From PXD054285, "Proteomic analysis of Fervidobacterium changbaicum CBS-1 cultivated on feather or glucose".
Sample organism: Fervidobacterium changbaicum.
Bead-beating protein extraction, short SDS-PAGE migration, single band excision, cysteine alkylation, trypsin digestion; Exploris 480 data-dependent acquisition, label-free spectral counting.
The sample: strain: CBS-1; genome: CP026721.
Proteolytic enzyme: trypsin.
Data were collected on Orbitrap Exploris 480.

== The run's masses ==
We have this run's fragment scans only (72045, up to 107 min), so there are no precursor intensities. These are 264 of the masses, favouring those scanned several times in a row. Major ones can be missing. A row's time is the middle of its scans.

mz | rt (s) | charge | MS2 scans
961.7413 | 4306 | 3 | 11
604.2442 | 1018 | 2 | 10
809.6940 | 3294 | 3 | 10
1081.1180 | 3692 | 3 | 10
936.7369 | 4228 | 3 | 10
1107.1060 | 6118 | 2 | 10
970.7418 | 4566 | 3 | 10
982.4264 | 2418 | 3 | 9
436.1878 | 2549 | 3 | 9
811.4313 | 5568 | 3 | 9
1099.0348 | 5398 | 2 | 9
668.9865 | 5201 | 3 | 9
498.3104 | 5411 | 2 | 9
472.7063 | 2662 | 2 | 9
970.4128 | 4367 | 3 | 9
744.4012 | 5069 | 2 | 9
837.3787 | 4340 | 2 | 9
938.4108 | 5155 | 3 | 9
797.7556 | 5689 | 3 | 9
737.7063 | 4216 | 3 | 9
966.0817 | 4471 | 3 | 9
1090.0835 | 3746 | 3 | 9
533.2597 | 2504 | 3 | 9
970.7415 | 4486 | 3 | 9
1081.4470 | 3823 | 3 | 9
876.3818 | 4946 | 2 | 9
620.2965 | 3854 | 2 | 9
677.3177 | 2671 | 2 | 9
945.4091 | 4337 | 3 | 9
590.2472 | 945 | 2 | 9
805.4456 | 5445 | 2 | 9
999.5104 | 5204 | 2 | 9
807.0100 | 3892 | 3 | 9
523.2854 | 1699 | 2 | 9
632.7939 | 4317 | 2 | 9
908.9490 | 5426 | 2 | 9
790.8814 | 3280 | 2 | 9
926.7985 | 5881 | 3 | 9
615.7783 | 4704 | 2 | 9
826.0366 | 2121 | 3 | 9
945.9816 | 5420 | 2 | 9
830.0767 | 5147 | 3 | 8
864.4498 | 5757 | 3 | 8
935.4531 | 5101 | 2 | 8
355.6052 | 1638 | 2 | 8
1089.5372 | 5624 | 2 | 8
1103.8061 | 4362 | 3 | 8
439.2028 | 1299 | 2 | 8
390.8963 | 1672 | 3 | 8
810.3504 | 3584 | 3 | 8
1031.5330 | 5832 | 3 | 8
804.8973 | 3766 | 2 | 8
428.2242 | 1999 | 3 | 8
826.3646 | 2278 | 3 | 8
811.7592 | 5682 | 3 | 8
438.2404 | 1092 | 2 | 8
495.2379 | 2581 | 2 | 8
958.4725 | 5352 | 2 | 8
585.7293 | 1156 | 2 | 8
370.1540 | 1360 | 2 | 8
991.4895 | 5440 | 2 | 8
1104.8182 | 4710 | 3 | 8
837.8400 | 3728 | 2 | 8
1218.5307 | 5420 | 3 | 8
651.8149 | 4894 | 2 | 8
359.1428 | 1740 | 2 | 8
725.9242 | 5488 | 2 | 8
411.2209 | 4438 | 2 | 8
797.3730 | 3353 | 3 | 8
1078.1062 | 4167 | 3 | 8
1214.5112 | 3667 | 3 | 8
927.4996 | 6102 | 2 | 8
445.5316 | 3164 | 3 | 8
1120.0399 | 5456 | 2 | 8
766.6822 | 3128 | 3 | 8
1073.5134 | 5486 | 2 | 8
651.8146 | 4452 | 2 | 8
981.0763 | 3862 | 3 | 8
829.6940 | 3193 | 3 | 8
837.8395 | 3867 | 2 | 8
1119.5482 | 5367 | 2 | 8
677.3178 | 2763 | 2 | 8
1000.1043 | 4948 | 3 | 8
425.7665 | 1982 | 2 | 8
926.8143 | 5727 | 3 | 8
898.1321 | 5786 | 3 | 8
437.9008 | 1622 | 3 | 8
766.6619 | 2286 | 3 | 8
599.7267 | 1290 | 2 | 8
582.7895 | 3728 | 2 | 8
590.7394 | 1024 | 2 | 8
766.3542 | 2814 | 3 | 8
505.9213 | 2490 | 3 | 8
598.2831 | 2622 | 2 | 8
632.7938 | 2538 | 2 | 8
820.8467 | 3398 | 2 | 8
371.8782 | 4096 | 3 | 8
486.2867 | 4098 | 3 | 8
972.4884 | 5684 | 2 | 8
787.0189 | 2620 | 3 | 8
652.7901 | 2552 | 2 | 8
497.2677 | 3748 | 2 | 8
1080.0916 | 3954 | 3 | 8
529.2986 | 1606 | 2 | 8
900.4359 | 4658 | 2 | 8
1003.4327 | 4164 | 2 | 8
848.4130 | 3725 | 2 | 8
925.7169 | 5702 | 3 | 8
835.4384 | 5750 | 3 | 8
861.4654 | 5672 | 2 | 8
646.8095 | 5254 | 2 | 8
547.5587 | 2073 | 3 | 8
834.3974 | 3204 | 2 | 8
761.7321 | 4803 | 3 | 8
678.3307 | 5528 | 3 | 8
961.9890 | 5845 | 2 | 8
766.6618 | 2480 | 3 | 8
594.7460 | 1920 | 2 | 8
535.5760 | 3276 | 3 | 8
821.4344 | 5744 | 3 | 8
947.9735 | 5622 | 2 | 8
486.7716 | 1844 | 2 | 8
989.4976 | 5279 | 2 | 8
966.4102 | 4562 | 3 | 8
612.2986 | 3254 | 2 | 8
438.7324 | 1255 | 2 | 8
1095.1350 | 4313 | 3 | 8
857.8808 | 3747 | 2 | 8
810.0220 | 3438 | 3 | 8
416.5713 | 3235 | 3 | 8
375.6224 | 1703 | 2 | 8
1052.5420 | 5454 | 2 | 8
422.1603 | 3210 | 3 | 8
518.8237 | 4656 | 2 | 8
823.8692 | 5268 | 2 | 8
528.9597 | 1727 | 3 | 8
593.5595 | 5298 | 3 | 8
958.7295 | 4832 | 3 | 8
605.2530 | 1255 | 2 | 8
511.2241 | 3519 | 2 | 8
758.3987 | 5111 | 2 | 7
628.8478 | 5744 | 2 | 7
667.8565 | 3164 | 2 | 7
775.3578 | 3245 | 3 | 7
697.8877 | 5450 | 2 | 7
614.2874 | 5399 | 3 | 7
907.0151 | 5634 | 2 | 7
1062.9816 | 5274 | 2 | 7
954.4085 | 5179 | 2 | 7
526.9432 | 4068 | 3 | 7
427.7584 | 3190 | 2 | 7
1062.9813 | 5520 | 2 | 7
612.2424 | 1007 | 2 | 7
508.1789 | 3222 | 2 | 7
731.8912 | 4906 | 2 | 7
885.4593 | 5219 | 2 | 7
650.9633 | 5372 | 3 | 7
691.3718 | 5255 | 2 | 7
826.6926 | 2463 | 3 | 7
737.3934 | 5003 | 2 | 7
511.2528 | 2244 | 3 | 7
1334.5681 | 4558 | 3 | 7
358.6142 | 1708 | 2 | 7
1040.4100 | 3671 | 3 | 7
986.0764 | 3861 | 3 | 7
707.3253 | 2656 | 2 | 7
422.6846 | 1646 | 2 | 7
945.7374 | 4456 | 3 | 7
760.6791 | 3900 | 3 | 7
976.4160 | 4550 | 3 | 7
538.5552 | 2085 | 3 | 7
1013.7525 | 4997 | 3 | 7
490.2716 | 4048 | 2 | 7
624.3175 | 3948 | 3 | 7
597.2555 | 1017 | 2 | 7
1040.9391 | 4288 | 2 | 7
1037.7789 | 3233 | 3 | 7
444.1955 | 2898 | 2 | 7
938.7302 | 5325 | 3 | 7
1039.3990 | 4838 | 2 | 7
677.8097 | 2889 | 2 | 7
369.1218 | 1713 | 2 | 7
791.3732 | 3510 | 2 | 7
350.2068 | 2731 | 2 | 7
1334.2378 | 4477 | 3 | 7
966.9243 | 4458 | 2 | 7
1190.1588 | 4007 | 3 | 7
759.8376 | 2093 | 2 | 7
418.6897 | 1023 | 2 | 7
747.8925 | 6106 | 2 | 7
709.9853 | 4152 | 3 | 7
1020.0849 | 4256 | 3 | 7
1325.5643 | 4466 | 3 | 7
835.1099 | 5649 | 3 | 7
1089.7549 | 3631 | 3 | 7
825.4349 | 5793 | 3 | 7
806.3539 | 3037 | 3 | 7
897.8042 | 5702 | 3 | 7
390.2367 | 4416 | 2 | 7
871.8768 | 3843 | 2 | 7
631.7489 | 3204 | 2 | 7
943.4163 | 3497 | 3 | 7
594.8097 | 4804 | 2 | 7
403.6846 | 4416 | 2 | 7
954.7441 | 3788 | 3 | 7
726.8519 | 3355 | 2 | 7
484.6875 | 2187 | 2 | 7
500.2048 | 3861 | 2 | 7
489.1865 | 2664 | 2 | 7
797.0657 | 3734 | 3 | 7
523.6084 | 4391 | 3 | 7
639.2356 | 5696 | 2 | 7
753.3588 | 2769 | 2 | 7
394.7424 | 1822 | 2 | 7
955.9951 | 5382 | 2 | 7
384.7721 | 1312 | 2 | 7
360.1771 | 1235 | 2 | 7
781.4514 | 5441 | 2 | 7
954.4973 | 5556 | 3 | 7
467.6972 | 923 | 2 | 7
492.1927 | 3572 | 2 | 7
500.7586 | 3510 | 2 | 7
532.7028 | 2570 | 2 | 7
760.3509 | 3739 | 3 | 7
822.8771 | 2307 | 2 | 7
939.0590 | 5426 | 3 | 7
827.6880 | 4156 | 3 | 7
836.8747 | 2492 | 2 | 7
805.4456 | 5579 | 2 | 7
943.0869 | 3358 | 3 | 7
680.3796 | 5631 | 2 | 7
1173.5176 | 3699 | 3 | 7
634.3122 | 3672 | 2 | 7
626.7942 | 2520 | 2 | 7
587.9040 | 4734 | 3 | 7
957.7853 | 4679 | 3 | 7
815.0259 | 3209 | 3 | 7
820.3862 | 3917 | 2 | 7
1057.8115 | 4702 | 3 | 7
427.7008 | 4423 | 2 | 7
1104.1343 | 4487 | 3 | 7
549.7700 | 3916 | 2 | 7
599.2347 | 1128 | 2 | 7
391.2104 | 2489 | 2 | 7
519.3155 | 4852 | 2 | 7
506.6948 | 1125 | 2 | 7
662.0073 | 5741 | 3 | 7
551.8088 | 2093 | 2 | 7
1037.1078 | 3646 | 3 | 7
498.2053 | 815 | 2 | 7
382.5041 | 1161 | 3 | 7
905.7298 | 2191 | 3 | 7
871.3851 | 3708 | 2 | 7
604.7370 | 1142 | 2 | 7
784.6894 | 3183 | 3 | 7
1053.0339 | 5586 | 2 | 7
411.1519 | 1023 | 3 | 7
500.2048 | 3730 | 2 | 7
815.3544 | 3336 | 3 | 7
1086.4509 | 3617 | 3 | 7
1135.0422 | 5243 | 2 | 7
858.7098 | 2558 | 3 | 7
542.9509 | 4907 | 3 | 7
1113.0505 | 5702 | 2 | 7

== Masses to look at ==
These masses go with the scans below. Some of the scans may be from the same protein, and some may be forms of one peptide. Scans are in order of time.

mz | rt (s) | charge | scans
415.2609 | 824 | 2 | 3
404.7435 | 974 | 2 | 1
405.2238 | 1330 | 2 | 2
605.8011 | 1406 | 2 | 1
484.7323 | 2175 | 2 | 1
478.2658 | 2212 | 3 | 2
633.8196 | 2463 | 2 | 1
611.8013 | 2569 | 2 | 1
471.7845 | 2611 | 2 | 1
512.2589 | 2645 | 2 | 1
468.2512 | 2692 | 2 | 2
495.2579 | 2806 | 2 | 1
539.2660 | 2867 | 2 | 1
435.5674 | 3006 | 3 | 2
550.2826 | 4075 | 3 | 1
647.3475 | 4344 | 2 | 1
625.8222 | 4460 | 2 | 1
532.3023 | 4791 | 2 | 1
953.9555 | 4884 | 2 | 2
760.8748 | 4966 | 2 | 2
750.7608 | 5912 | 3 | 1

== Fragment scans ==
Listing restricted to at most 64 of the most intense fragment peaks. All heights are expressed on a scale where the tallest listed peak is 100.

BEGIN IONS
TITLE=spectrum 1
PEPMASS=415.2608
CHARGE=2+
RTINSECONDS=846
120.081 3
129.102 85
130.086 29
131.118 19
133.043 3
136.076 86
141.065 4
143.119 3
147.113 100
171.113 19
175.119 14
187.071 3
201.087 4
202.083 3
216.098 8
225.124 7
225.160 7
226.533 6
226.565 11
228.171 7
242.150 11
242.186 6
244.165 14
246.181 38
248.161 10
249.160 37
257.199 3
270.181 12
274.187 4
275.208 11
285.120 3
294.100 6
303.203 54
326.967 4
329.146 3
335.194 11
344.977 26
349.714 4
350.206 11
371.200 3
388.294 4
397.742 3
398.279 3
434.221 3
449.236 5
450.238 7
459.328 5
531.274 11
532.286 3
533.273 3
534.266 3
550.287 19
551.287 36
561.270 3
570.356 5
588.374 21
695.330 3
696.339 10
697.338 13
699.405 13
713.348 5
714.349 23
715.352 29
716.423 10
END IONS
Suggested sequence: LQEALKK (confidence 95%)
Protein: Formiminotransferase-cyclodeaminase (CBS1_04745, A0ABX5QUM4)
Annotation: 147.11 y1 +K; 275.21 y2 +K; 388.29 y3 +L; 459.33 y4 +A; 588.37 y5 +E; 716.42 y6 +Q; 242.15 b2 +LQ; 129.10 y1-H2O; 130.09 y1-NH3; 257.20 y2-H2O; 570.36 y5-H2O; 699.41 y6-NH3; 349.71 y6-H2O++; 350.21 y6-NH3++; 225.12 b2-NH3; 329.15 int QEA

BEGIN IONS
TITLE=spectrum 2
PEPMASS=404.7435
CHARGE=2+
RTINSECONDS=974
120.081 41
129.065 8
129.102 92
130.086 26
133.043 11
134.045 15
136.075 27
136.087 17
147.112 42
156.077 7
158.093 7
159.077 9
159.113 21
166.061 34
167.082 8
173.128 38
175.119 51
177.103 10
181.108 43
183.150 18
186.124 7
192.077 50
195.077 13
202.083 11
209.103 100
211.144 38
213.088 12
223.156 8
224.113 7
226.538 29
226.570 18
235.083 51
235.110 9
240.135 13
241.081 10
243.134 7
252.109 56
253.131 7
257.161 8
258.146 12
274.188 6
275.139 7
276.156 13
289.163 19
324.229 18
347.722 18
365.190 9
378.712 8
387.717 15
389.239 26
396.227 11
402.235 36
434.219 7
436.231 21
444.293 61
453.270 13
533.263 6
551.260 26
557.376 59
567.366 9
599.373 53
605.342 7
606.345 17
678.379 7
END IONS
Suggested sequence: NHIAVVR (confidence 99%)
Protein: sucrose-phosphate synthase (CBS1_00215, A0AAE5XDH2)
Annotation: 175.12 y1 +R; 274.19 y2 +V; 444.29 y4 +AV; 557.38 y5 +I; 347.72 y6++ +H; 252.11 b2 +NH; 365.19 b3 +I; 436.23 b4 +A; 158.09 y1-NH3; 257.16 y2-NH3; 235.08 b2-NH3; 224.11 a2; 396.23 p-NH3++

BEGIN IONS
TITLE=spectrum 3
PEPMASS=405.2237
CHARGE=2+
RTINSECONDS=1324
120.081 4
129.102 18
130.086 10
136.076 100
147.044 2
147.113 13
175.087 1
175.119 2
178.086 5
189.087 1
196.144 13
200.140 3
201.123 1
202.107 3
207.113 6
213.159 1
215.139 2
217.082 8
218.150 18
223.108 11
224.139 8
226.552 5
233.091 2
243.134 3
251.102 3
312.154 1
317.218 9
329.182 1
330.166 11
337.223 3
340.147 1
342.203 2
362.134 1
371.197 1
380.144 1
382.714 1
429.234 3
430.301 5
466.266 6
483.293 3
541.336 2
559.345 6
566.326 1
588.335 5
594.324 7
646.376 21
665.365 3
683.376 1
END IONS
Suggested sequence: YSEIVAK (confidence 99%)
Protein: Formiminotransferase-cyclodeaminase (CBS1_04745, A0ABX5QUM4)
Annotation: 147.11 y1 +K; 218.15 y2 +A; 317.22 y3 +V; 430.30 y4 +I; 559.35 y5 +E; 646.38 y6 +S; 251.10 b2 +YS; 380.14 b3 +E; 129.10 y1-H2O; 130.09 y1-NH3; 200.14 y2-H2O; 201.12 y2-NH3; 541.34 y5-H2O; 233.09 b2-H2O; 362.13 b3-H2O; 223.11 a2; 189.09 int SE-CO; 213.16 int IV; 215.14 int EI-CO; 217.08 int SE; 243.13 int EI; 312.15 int SEI-H2O; 330.17 int SEI; 342.20 int EIV; 429.23 int SEIV; 136.08 imm(Y)

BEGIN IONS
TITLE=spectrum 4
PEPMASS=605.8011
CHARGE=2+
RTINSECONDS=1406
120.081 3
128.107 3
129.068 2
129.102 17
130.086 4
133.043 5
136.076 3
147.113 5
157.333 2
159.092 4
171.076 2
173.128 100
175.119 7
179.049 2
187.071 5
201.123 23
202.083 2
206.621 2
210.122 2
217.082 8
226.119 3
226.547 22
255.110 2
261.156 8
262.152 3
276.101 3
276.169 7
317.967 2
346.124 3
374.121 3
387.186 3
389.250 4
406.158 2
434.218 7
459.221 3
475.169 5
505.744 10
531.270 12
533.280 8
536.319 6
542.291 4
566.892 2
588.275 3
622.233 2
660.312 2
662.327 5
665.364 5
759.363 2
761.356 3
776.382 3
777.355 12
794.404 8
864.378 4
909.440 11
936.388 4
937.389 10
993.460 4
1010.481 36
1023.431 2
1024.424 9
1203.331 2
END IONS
Suggested sequence: SITDEEFKNK (confidence 99%)
Protein: Formiminotransferase-cyclodeaminase (CBS1_04745, A0ABX5QUM4)
Annotation: 147.11 y1 +K; 261.16 y2 +N; 389.25 y3 +K; 536.32 y4 +F; 665.36 y5 +E; 794.40 y6 +E; 909.44 y7 +D; 1010.48 y8 +T; 505.74 y8++; 201.12 b2 +SI; 129.10 y1-H2O; 130.09 y1-NH3; 993.46 y8-NH3; 173.13 a2; 217.08 int TD; 276.17 int FK; 346.12 int TDE; 374.12 int DEE; 475.17 int TDEE; 120.08 imm(F)

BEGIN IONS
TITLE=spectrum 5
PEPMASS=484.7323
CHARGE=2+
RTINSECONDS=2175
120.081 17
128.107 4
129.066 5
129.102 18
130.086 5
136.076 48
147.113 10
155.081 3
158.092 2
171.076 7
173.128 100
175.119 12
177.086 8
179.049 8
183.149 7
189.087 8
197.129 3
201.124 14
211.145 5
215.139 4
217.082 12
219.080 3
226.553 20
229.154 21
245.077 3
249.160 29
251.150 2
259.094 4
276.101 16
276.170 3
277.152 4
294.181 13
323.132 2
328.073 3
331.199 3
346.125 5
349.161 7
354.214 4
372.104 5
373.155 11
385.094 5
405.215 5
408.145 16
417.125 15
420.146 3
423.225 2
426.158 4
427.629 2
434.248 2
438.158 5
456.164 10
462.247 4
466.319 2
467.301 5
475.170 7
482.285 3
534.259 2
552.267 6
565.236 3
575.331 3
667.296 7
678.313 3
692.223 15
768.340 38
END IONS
Relative to scan 4, this peptide measures about 242.14 Da lighter. Recurring here: that scan's b2 and y1. Shifted by that mass: that scan's y4 to 294.18 (y2 here), y5 to 423.23 (y3 here), y6 to 552.27 (y4 here), y7 to 667.30 (y5 here), y8 to 768.34 (y6 here).
Suggested sequence: SITDEEFK (confidence 99%)
Protein: Formiminotransferase-cyclodeaminase (CBS1_04745, A0ABX5QUM4)
Annotation: 147.11 y1 +K; 294.18 y2 +F; 423.23 y3 +E; 552.27 y4 +E; 667.30 y5 +D; 768.34 y6 +T; 201.12 b2 +SI; 129.10 y1-H2O; 130.09 y1-NH3; 276.17 y2-H2O; 277.15 y2-NH3; 405.22 y3-H2O; 534.26 y4-H2O; 173.13 a2; 346.13 int TDE; 475.17 int TDEE; 120.08 imm(F)

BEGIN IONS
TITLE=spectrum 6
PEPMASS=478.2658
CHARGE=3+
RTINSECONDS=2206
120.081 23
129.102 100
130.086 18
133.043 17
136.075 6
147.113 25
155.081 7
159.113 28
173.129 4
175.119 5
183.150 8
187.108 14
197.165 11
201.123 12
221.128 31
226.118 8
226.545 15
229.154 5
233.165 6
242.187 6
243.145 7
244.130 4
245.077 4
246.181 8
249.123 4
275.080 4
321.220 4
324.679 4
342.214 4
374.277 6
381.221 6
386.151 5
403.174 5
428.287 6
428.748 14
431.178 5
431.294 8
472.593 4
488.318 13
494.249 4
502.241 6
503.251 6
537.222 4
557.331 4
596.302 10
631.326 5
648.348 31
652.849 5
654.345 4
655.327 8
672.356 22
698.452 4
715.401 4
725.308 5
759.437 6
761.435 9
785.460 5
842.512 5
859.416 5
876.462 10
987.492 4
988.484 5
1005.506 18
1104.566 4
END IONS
Suggested sequence: KLSVEDLC(cam)NKVK (confidence 99%)
Protein: Formiminotransferase-cyclodeaminase (CBS1_04745, A0ABX5QUM4)
Annotation: 147.11 y1 +K; 246.18 y2 +V; 374.28 y3 +K; 488.32 y4 +N; 648.35 y5 +C(cam); 324.68 y5++; 761.44 y6 +L; 381.22 y6++; 876.46 y7 +D; 1005.51 y8 +E; 503.25 y8++; 1104.57 y9 +V; 596.30 y10++ +S; 652.85 y11++ +L; 242.19 b2 +KL; 428.29 b4 +SV; 557.33 b5 +E; 672.36 b6 +D; 129.10 y1-H2O; 130.09 y1-NH3; 229.15 y2-NH3; 631.33 y5-NH3; 987.49 y8-H2O; 988.48 y8-NH3; 494.25 y8-H2O++; 654.35 b6-H2O; 655.33 b6-NH3; 472.59 p-NH3+++; 342.21 int NKV; 403.17 int C(cam)NK; 431.18 int SVED; 133.04 imm(C(cam))

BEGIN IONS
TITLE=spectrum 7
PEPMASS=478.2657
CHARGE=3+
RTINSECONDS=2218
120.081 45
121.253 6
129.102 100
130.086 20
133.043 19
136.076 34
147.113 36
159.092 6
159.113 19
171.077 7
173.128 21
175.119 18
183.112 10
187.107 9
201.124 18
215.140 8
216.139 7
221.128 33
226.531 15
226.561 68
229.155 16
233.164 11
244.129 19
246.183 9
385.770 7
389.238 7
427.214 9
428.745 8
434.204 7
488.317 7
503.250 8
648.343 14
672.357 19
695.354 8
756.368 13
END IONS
Same precursor as scan 6 and at about the same time. The peaks in common include scan 6's b6, y1, y2, y4, y5 and y8++.
Suggested sequence: KLSVEDLC(cam)NKVK (confidence 99%)
Protein: Formiminotransferase-cyclodeaminase (CBS1_04745, A0ABX5QUM4)
Annotation: 147.11 y1 +K; 246.18 y2 +V; 488.32 y4 +NK; 648.34 y5 +C(cam); 503.25 y8++ +EDL; 672.36 b6; 129.10 y1-H2O; 130.09 y1-NH3; 229.16 y2-NH3; 133.04 imm(C(cam))

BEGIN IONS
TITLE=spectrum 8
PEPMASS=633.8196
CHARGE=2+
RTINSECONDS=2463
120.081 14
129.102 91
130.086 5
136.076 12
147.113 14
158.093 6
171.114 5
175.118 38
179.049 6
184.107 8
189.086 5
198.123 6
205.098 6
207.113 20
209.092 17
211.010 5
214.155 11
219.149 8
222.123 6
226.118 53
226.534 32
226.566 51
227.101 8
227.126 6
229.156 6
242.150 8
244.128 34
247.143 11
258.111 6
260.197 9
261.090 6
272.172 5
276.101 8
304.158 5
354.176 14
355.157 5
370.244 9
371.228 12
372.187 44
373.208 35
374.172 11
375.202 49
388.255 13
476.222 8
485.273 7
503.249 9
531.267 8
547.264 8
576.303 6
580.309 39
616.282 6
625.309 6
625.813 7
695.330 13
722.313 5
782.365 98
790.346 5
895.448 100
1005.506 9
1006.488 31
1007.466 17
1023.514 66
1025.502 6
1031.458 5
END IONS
Suggested sequence: DKQISDYIER (confidence 99%)
Protein: sucrose-phosphate synthase (CBS1_00215, A0AAE5XDH2)
Annotation: 175.12 y1 +R; 304.16 y2 +E; 580.31 y4 +YI; 695.33 y5 +D; 782.37 y6 +S; 895.45 y7 +I; 1023.51 y8 +Q; 576.30 y9++ +K; 244.13 b2 +DK; 372.19 b3 +Q; 485.27 b4 +I; 158.09 y1-NH3; 1005.51 y8-H2O; 1006.49 y8-NH3; 503.25 y8-H2O++; 226.12 b2-H2O; 227.10 b2-NH3; 354.18 b3-H2O; 355.16 b3-NH3; 625.31 p-NH3++; 214.16 int QI-CO; 242.15 int QI; 370.24 int KQI; 136.08 imm(Y); 625.81 p-NH3++ M+1

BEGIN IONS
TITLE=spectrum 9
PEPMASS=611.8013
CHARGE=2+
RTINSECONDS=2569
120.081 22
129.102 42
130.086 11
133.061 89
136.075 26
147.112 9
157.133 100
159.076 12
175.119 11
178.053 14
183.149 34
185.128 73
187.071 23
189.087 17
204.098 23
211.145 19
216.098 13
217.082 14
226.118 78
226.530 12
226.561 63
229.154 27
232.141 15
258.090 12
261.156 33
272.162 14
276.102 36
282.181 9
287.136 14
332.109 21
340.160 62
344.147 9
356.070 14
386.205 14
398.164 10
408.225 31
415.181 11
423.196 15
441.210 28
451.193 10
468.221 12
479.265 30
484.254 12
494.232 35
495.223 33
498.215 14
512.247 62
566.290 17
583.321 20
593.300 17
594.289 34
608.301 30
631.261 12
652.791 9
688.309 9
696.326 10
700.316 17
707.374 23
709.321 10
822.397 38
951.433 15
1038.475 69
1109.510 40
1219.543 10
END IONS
Suggested sequence: LASEDVEAFNK (confidence 99%)
Protein: Formiminotransferase-cyclodeaminase (CBS1_04745, A0ABX5QUM4)
Annotation: 147.11 y1 +K; 261.16 y2 +N; 408.23 y3 +F; 479.27 y4 +A; 608.30 y5 +E; 707.37 y6 +V; 822.40 y7 +D; 951.43 y8 +E; 1038.48 y9 +S; 1109.51 y10 +A; 185.13 b2 +LA; 272.16 b3 +S; 129.10 y1-H2O; 130.09 y1-NH3; 498.22 b5-H2O; 157.13 a2; 332.11 int SED; 344.15 int EDV; 415.18 int DVEA; 120.08 imm(F)

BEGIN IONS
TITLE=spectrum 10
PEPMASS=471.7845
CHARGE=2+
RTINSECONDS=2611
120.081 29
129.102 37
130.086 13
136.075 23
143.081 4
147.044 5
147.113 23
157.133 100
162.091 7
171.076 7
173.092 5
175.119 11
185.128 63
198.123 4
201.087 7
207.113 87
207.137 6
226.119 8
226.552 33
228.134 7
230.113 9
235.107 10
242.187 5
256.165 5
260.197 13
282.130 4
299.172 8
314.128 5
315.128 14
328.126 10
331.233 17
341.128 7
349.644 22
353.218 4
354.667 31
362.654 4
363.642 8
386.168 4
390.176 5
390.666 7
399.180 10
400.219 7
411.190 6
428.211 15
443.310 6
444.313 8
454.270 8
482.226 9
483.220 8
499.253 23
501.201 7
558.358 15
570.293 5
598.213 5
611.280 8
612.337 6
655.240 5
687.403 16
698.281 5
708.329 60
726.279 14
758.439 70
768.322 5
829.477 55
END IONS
Suggested sequence: LAAENLAIK (confidence 99%)
Protein: sucrose-phosphate synthase (CBS1_00215, A0AAE5XDH2)
Annotation: 147.11 y1 +K; 260.20 y2 +I; 331.23 y3 +A; 444.31 y4 +L; 558.36 y5 +N; 687.40 y6 +E; 758.44 y7 +A; 829.48 y8 +A; 185.13 b2 +LA; 256.17 b3 +A; 499.25 b5 +EN; 612.34 b6 +L; 129.10 y1-H2O; 130.09 y1-NH3; 242.19 y2-H2O; 482.23 b5-NH3; 157.13 a2; 143.08 int AA; 173.09 int AE-CO; 201.09 int AE; 228.13 int NL; 299.17 int NLA; 315.13 int AEN; 386.17 int AAEN; 428.21 int AENL

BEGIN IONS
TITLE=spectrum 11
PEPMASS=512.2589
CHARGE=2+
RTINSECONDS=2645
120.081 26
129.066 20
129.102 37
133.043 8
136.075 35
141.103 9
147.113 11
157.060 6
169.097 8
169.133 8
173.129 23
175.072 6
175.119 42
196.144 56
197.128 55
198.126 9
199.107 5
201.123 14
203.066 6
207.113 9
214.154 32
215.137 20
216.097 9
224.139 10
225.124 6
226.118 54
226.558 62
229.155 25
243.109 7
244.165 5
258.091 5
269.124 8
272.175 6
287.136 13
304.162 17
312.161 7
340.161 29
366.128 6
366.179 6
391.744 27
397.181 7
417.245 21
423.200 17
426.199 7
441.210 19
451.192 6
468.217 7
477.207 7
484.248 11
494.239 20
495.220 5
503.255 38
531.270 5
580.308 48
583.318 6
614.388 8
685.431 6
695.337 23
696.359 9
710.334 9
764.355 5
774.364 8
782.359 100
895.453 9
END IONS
Compared with scan 8, this peptide measures about 243.12 Da lighter. Shared peaks include scan 8's y1, y2, y4, y5 and y7.
Suggested sequence: QISDYIER (confidence 99%)
Protein: sucrose-phosphate synthase (CBS1_00215, A0AAE5XDH2)
Annotation: 175.12 y1 +R; 304.16 y2 +E; 417.25 y3 +I; 580.31 y4 +Y; 695.34 y5 +D; 895.45 y7 +IS; 287.14 y2-NH3; 764.36 y6-H2O; 224.14 b2-H2O; 225.12 b2-NH3; 426.20 b4-H2O; 214.15 a2; 503.26 p-H2O++; 366.13 int SDY; 136.08 imm(Y)

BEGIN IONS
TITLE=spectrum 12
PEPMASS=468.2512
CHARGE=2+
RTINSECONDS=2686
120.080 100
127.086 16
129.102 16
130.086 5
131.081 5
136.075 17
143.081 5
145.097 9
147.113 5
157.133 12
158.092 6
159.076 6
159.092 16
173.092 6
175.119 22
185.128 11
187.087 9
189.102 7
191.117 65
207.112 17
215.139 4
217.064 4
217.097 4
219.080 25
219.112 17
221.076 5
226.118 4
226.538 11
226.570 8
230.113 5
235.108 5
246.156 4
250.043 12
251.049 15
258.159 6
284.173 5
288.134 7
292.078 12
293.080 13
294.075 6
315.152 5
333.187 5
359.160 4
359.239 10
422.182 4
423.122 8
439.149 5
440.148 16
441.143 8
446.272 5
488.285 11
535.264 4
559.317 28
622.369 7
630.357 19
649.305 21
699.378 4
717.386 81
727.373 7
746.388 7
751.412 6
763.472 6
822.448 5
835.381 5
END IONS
Suggested sequence: AFSAAELAR (confidence 99%)
Protein: Formiminotransferase-cyclodeaminase (CBS1_04745, A0ABX5QUM4)
Annotation: 175.12 y1 +R; 246.16 y2 +A; 359.24 y3 +L; 488.29 y4 +E; 559.32 y5 +A; 630.36 y6 +A; 717.39 y7 +S; 219.11 b2 +AF; 158.09 y1-NH3; 699.38 y7-H2O; 288.13 b3-H2O; 191.12 a2; 131.08 int SA-CO; 143.08 int AA; 157.13 int LA-CO; 159.08 int SA; 185.13 int LA; 207.11 int FS-CO; 217.10 int FS-H2O; 230.11 int SAA; 235.11 int FS; 120.08 imm(F)

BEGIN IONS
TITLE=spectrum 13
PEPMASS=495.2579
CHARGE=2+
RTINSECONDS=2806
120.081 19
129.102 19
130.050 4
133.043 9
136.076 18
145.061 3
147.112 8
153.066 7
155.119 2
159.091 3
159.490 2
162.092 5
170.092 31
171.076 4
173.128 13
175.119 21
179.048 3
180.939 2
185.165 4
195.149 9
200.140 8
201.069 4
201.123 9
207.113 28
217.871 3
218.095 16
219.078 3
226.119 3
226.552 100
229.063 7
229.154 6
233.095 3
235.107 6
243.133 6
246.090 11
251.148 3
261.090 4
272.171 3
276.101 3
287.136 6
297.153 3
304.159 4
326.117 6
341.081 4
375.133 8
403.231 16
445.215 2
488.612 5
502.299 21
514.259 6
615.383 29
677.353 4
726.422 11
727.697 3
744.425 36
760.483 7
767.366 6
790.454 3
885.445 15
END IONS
Suggested sequence: NMELVVER (confidence 99%)
Protein: Formiminotransferase-cyclodeaminase (CBS1_04745, A0ABX5QUM4)
Annotation: 175.12 y1 +R; 304.16 y2 +E; 403.23 y3 +V; 502.30 y4 +V; 615.38 y5 +L; 744.43 y6 +E; 246.09 b2 +NM; 375.13 b3 +E; 287.14 y2-NH3; 726.42 y6-H2O; 229.06 b2-NH3; 218.10 a2

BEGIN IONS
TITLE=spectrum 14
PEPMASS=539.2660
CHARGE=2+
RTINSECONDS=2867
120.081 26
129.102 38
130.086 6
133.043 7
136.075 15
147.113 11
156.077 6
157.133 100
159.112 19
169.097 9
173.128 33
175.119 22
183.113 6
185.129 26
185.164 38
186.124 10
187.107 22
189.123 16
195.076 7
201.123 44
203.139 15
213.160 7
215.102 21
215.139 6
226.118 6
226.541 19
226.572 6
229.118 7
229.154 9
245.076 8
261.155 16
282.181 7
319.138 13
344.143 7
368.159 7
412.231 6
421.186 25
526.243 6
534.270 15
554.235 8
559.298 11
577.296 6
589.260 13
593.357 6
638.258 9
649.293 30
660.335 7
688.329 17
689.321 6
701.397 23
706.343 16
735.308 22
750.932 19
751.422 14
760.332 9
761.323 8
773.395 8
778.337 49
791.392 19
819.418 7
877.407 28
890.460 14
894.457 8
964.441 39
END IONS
Suggested sequence: LSVEDLC(cam)NK (confidence 99%)
Protein: Formiminotransferase-cyclodeaminase (CBS1_04745, A0ABX5QUM4)
Annotation: 147.11 y1 +K; 261.16 y2 +N; 421.19 y3 +C(cam); 534.27 y4 +L; 649.29 y5 +D; 778.34 y6 +E; 877.41 y7 +V; 964.44 y8 +S; 201.12 b2 +LS; 129.10 y1-H2O; 130.09 y1-NH3; 760.33 y6-H2O; 183.11 b2-H2O; 282.18 b3-H2O; 173.13 a2; 344.14 int VED; 133.04 imm(C(cam))

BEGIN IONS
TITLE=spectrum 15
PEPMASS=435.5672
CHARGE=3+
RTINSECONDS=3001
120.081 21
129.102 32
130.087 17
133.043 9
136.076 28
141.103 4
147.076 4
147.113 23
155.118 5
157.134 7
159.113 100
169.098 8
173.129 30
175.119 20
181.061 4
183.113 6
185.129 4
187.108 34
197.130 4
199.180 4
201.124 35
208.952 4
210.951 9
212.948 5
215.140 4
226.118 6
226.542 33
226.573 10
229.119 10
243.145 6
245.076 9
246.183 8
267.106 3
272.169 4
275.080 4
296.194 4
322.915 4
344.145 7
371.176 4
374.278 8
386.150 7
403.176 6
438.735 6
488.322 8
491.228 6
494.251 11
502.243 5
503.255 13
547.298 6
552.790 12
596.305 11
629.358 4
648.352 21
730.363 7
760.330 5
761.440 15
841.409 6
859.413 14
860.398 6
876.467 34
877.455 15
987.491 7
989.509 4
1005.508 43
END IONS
Relative to scan 7, the neutral mass is about 128.10 Da lighter. Shared peaks include that scan's y1, y2, y4, y5 and y8++.
Suggested sequence: LSVEDLC(cam)NKVK (confidence 99%)
Protein: Formiminotransferase-cyclodeaminase (CBS1_04745, A0ABX5QUM4)
Annotation: 147.11 y1 +K; 246.18 y2 +V; 374.28 y3 +K; 488.32 y4 +N; 648.35 y5 +C(cam); 761.44 y6 +L; 876.47 y7 +D; 438.74 y7++; 1005.51 y8 +E; 503.26 y8++; 552.79 y9++ +V; 596.31 y10++ +S; 201.12 b2 +LS; 129.10 y1-H2O; 130.09 y1-NH3; 987.49 y8-H2O; 494.25 y8-H2O++; 183.11 b2-H2O; 173.13 a2; 344.15 int VED; 403.18 int C(cam)NK; 502.24 int C(cam)NKV; 133.04 imm(C(cam))

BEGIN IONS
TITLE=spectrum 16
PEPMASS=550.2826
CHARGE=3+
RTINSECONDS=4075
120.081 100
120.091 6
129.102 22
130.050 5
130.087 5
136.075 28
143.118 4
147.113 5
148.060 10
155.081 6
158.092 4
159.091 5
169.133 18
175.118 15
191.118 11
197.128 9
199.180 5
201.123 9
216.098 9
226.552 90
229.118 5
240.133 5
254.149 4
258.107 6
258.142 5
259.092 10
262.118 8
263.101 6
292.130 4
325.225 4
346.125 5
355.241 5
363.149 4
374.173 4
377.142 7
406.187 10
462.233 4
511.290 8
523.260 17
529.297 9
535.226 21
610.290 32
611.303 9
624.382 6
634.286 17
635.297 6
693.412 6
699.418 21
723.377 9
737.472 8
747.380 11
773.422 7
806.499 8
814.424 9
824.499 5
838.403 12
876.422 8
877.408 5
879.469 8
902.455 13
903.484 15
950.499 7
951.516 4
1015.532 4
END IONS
Suggested sequence: KAVETPFELVEC(cam)AR (confidence 99%)
Protein: Formiminotransferase-cyclodeaminase (CBS1_04745, A0ABX5QUM4)
Annotation: 175.12 y1 +R; 406.19 y3 +C(cam)A; 535.23 y4 +E; 634.29 y5 +V; 747.38 y6 +L; 876.42 y7 +E; 611.30 y10++ +TPF; 529.30 b5; 773.42 b7 +PF; 902.46 b8 +E; 1015.53 b9 +L; 158.09 y1-NH3; 511.29 b5-H2O; 374.17 int PFE; 120.08 imm(F)

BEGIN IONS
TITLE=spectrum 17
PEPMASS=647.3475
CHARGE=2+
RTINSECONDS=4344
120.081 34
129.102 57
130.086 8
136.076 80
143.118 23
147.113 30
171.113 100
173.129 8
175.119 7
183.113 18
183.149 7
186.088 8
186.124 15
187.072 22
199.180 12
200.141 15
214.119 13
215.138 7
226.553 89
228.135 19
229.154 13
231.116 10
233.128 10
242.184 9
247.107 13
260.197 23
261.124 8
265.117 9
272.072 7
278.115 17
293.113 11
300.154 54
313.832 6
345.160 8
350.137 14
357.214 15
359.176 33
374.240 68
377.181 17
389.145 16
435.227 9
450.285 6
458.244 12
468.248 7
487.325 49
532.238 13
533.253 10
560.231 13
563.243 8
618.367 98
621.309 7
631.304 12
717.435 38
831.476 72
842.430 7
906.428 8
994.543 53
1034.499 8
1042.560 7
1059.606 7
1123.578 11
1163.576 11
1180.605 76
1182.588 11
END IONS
Suggested sequence: IGEYNVMINLK (confidence 99%)
Protein: Formiminotransferase-cyclodeaminase (CBS1_04745, A0ABX5QUM4)
Annotation: 147.11 y1 +K; 260.20 y2 +L; 374.24 y3 +N; 487.33 y4 +I; 618.37 y5 +M; 717.44 y6 +V; 831.48 y7 +N; 994.54 y8 +Y; 1123.58 y9 +E; 1180.61 y10 +G; 171.11 b2 +IG; 300.15 b3 +E; 1034.50 b9; 129.10 y1-H2O; 130.09 y1-NH3; 242.18 y2-H2O; 357.21 y3-NH3; 1163.58 y10-NH3; 560.23 b5-NH3; 143.12 a2; 186.12 int NV-CO; 187.07 int GE; 200.14 int IN-CO; 214.12 int NV; 228.14 int IN; 231.12 int VM; 265.12 int EY-CO; 278.12 int YN; 293.11 int EY; 345.16 int NVM; 350.14 int GEY; 359.18 int MIN; 377.18 int YNV; 458.24 int NVMI; 136.08 imm(Y)

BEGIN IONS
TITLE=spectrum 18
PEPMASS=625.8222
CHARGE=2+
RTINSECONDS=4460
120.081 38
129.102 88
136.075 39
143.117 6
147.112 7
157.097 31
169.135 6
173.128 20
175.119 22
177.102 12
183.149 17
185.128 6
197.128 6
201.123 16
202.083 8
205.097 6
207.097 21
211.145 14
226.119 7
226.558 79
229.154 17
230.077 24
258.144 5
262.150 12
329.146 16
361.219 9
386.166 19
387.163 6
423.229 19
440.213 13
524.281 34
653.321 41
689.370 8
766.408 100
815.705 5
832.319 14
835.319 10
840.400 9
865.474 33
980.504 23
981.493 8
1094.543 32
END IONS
Suggested sequence: GVNDVLEYVSR (confidence 99%)
Protein: sucrose-phosphate synthase (CBS1_00215, A0AAE5XDH2)
Annotation: 175.12 y1 +R; 262.15 y2 +S; 361.22 y3 +V; 524.28 y4 +Y; 653.32 y5 +E; 766.41 y6 +L; 865.47 y7 +V; 980.50 y8 +D; 1094.54 y9 +N; 157.10 b2 +GV; 386.17 b4 +ND; 129.10 a2; 202.08 int ND-CO; 230.08 int ND; 329.15 int VND; 136.08 imm(Y)

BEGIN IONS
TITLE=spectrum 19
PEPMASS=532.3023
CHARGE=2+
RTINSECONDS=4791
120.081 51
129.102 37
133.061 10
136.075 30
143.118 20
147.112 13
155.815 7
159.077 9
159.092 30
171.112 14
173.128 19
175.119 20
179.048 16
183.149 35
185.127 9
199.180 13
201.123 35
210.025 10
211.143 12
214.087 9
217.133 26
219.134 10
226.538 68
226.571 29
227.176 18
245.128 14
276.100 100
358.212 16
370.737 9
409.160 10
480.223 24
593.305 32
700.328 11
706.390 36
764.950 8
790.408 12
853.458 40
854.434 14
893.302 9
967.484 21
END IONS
Suggested sequence: LPFIIMSSR (confidence 99%)
Protein: sucrose-phosphate synthase (CBS1_00215, A0AAE5XDH2)
Annotation: 175.12 y1 +R; 480.22 y4 +MSS; 593.31 y5 +I; 706.39 y6 +I; 853.46 y7 +F; 211.14 b2 +LP; 358.21 b3 +F; 183.15 a2; 120.08 imm(F)

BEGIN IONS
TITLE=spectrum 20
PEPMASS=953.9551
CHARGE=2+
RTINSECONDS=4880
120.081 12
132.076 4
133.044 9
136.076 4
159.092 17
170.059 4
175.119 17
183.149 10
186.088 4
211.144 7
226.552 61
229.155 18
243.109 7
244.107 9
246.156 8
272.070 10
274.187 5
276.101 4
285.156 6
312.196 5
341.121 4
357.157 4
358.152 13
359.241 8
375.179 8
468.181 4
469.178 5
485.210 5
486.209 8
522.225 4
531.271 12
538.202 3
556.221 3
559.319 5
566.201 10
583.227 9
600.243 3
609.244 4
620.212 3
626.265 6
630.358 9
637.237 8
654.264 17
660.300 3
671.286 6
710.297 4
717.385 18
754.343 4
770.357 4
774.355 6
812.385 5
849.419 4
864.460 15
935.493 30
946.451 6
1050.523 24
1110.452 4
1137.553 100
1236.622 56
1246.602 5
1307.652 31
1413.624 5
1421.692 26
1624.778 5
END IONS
Against scan 12, the neutral mass is about 971.41 Da heavier. Shared peaks include that scan's y1, y2, y3, y5, y6 and y7.
Suggested sequence: WGNQNAVSDAFSAAELAR (confidence 99%)
Protein: Formiminotransferase-cyclodeaminase (CBS1_04745, A0ABX5QUM4)
Annotation: 175.12 y1 +R; 246.16 y2 +A; 359.24 y3 +L; 559.32 y5 +AE; 630.36 y6 +A; 717.39 y7 +S; 864.46 y8 +F; 935.49 y9 +A; 1050.52 y10 +D; 1137.55 y11 +S; 1236.62 y12 +V; 1307.65 y13 +A; 1421.69 y14 +N; 244.11 b2 +WG; 358.15 b3 +N; 486.21 b4 +Q; 600.24 b5 +N; 671.29 b6 +A; 770.36 b7 +V; 341.12 b3-NH3; 469.18 b4-NH3; 583.23 b5-NH3; 654.26 b6-NH3; 186.09 int NA; 243.11 int NQ; 285.16 int NAV; 120.08 imm(F); 159.09 imm(W)

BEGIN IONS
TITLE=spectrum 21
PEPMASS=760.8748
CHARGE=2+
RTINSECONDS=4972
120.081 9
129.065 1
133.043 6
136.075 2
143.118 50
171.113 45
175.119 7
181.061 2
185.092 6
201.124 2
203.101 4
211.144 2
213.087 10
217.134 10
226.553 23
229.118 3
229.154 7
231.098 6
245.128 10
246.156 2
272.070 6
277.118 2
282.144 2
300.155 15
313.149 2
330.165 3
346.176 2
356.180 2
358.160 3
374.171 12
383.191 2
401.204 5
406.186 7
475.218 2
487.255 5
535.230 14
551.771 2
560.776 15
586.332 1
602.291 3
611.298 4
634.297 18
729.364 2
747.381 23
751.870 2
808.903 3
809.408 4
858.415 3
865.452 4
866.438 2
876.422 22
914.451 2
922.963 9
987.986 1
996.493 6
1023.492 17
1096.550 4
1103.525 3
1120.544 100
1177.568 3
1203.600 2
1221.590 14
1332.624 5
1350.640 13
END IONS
Against scan 16, the neutral mass is about 128.09 Da lighter. Recurring here: scan 16's y1, y3, y4, y5, y6, y7 and y10++. Shifted by that mass: scan 16's b5 to 401.20 (b4 here).
Suggested sequence: AVETPFELVEC(cam)AR (confidence 99%)
Protein: Formiminotransferase-cyclodeaminase (CBS1_04745, A0ABX5QUM4)
Annotation: 175.12 y1 +R; 246.16 y2 +A; 406.19 y3 +C(cam); 535.23 y4 +E; 634.30 y5 +V; 747.38 y6 +L; 876.42 y7 +E; 1023.49 y8 +F; 1120.54 y9 +P; 560.78 y9++; 1221.59 y10 +T; 611.30 y10++; 1350.64 y11 +E; 171.11 b2 +AV; 300.16 b3 +E; 401.20 b4 +T; 729.36 y6-H2O; 858.42 y7-H2O; 1103.53 y9-NH3; 551.77 y9-H2O++; 602.29 y10-H2O++; 1332.62 y11-H2O; 282.14 b3-H2O; 383.19 b4-H2O; 143.12 a2; 751.87 p-H2O++; 201.12 int VE-CO; 203.10 int ET-CO; 213.09 int ET-H2O; 217.13 int PF-CO; 229.12 int VE; 231.10 int ET; 245.13 int PF; 277.12 int FE; 330.17 int VET; 346.18 int TPF; 374.17 int PFE; 475.22 int ETPF; 487.26 int PFEL; 120.08 imm(F); 133.04 imm(C(cam))

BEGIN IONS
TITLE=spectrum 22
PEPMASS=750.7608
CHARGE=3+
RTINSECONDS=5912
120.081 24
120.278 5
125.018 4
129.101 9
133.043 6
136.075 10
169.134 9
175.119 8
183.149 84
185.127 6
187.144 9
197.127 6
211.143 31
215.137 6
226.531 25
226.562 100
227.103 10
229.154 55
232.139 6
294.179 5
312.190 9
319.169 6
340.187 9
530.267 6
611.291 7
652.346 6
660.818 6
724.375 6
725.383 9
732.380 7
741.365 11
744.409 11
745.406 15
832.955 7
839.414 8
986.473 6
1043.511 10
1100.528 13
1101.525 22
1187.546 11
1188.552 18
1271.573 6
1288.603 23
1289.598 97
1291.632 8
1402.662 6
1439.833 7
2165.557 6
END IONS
Suggested sequence: unknown

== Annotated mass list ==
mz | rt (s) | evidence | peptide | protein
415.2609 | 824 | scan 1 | LQEALKK | Formiminotransferase-cyclodeaminase (A0ABX5QUM4)
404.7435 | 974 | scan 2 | NHIAVVR | sucrose-phosphate synthase (A0AAE5XDH2)
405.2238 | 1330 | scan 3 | YSEIVAK | Formiminotransferase-cyclodeaminase (A0ABX5QUM4)
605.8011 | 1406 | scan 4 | SITDEEFKNK | Formiminotransferase-cyclodeaminase (A0ABX5QUM4)
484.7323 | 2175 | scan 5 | SITDEEFK | Formiminotransferase-cyclodeaminase (A0ABX5QUM4)
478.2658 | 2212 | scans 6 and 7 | KLSVEDLC(cam)NKVK | Formiminotransferase-cyclodeaminase (A0ABX5QUM4)
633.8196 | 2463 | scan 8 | DKQISDYIER | sucrose-phosphate synthase (A0AAE5XDH2)
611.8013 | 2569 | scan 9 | LASEDVEAFNK | Formiminotransferase-cyclodeaminase (A0ABX5QUM4)
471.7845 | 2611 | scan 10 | LAAENLAIK | sucrose-phosphate synthase (A0AAE5XDH2)
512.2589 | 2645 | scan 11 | QISDYIER | sucrose-phosphate synthase (A0AAE5XDH2)
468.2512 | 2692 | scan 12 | AFSAAELAR | Formiminotransferase-cyclodeaminase (A0ABX5QUM4)
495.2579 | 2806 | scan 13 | NMELVVER | Formiminotransferase-cyclodeaminase (A0ABX5QUM4)
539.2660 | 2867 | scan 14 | LSVEDLC(cam)NK | Formiminotransferase-cyclodeaminase (A0ABX5QUM4)
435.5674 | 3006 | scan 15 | LSVEDLC(cam)NKVK | Formiminotransferase-cyclodeaminase (A0ABX5QUM4)
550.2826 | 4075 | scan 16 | KAVETPFELVEC(cam)AR | Formiminotransferase-cyclodeaminase (A0ABX5QUM4)
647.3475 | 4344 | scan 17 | IGEYNVMINLK | Formiminotransferase-cyclodeaminase (A0ABX5QUM4)
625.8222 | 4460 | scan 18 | GVNDVLEYVSR | sucrose-phosphate synthase (A0AAE5XDH2)
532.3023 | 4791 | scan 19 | LPFIIMSSR | sucrose-phosphate synthase (A0AAE5XDH2)
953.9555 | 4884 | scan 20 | WGNQNAVSDAFSAAELAR | Formiminotransferase-cyclodeaminase (A0ABX5QUM4)
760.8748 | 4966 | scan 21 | AVETPFELVEC(cam)AR | Formiminotransferase-cyclodeaminase (A0ABX5QUM4)
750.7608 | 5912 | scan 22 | unknown | -

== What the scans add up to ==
- Scans 1, 3, 4, 5, 6, 7, 9, 12, 13, 14, 15, 16, 17, 20 and 21: 14 peptides of Formiminotransferase-cyclodeaminase (CBS1_04745, A0ABX5QUM4). These scans cover residues 5-16, 65-72, 76-86, 104-123, 128-152 and 157-177 of its 208 residues.
- Scans 2, 8, 10, 11, 18 and 19: 6 peptides of sucrose-phosphate synthase (CBS1_00215, A0AAE5XDH2). These scans cover residues 175-183, 234-243, 255-263, 269-275 and 295-305 of its 469 residues.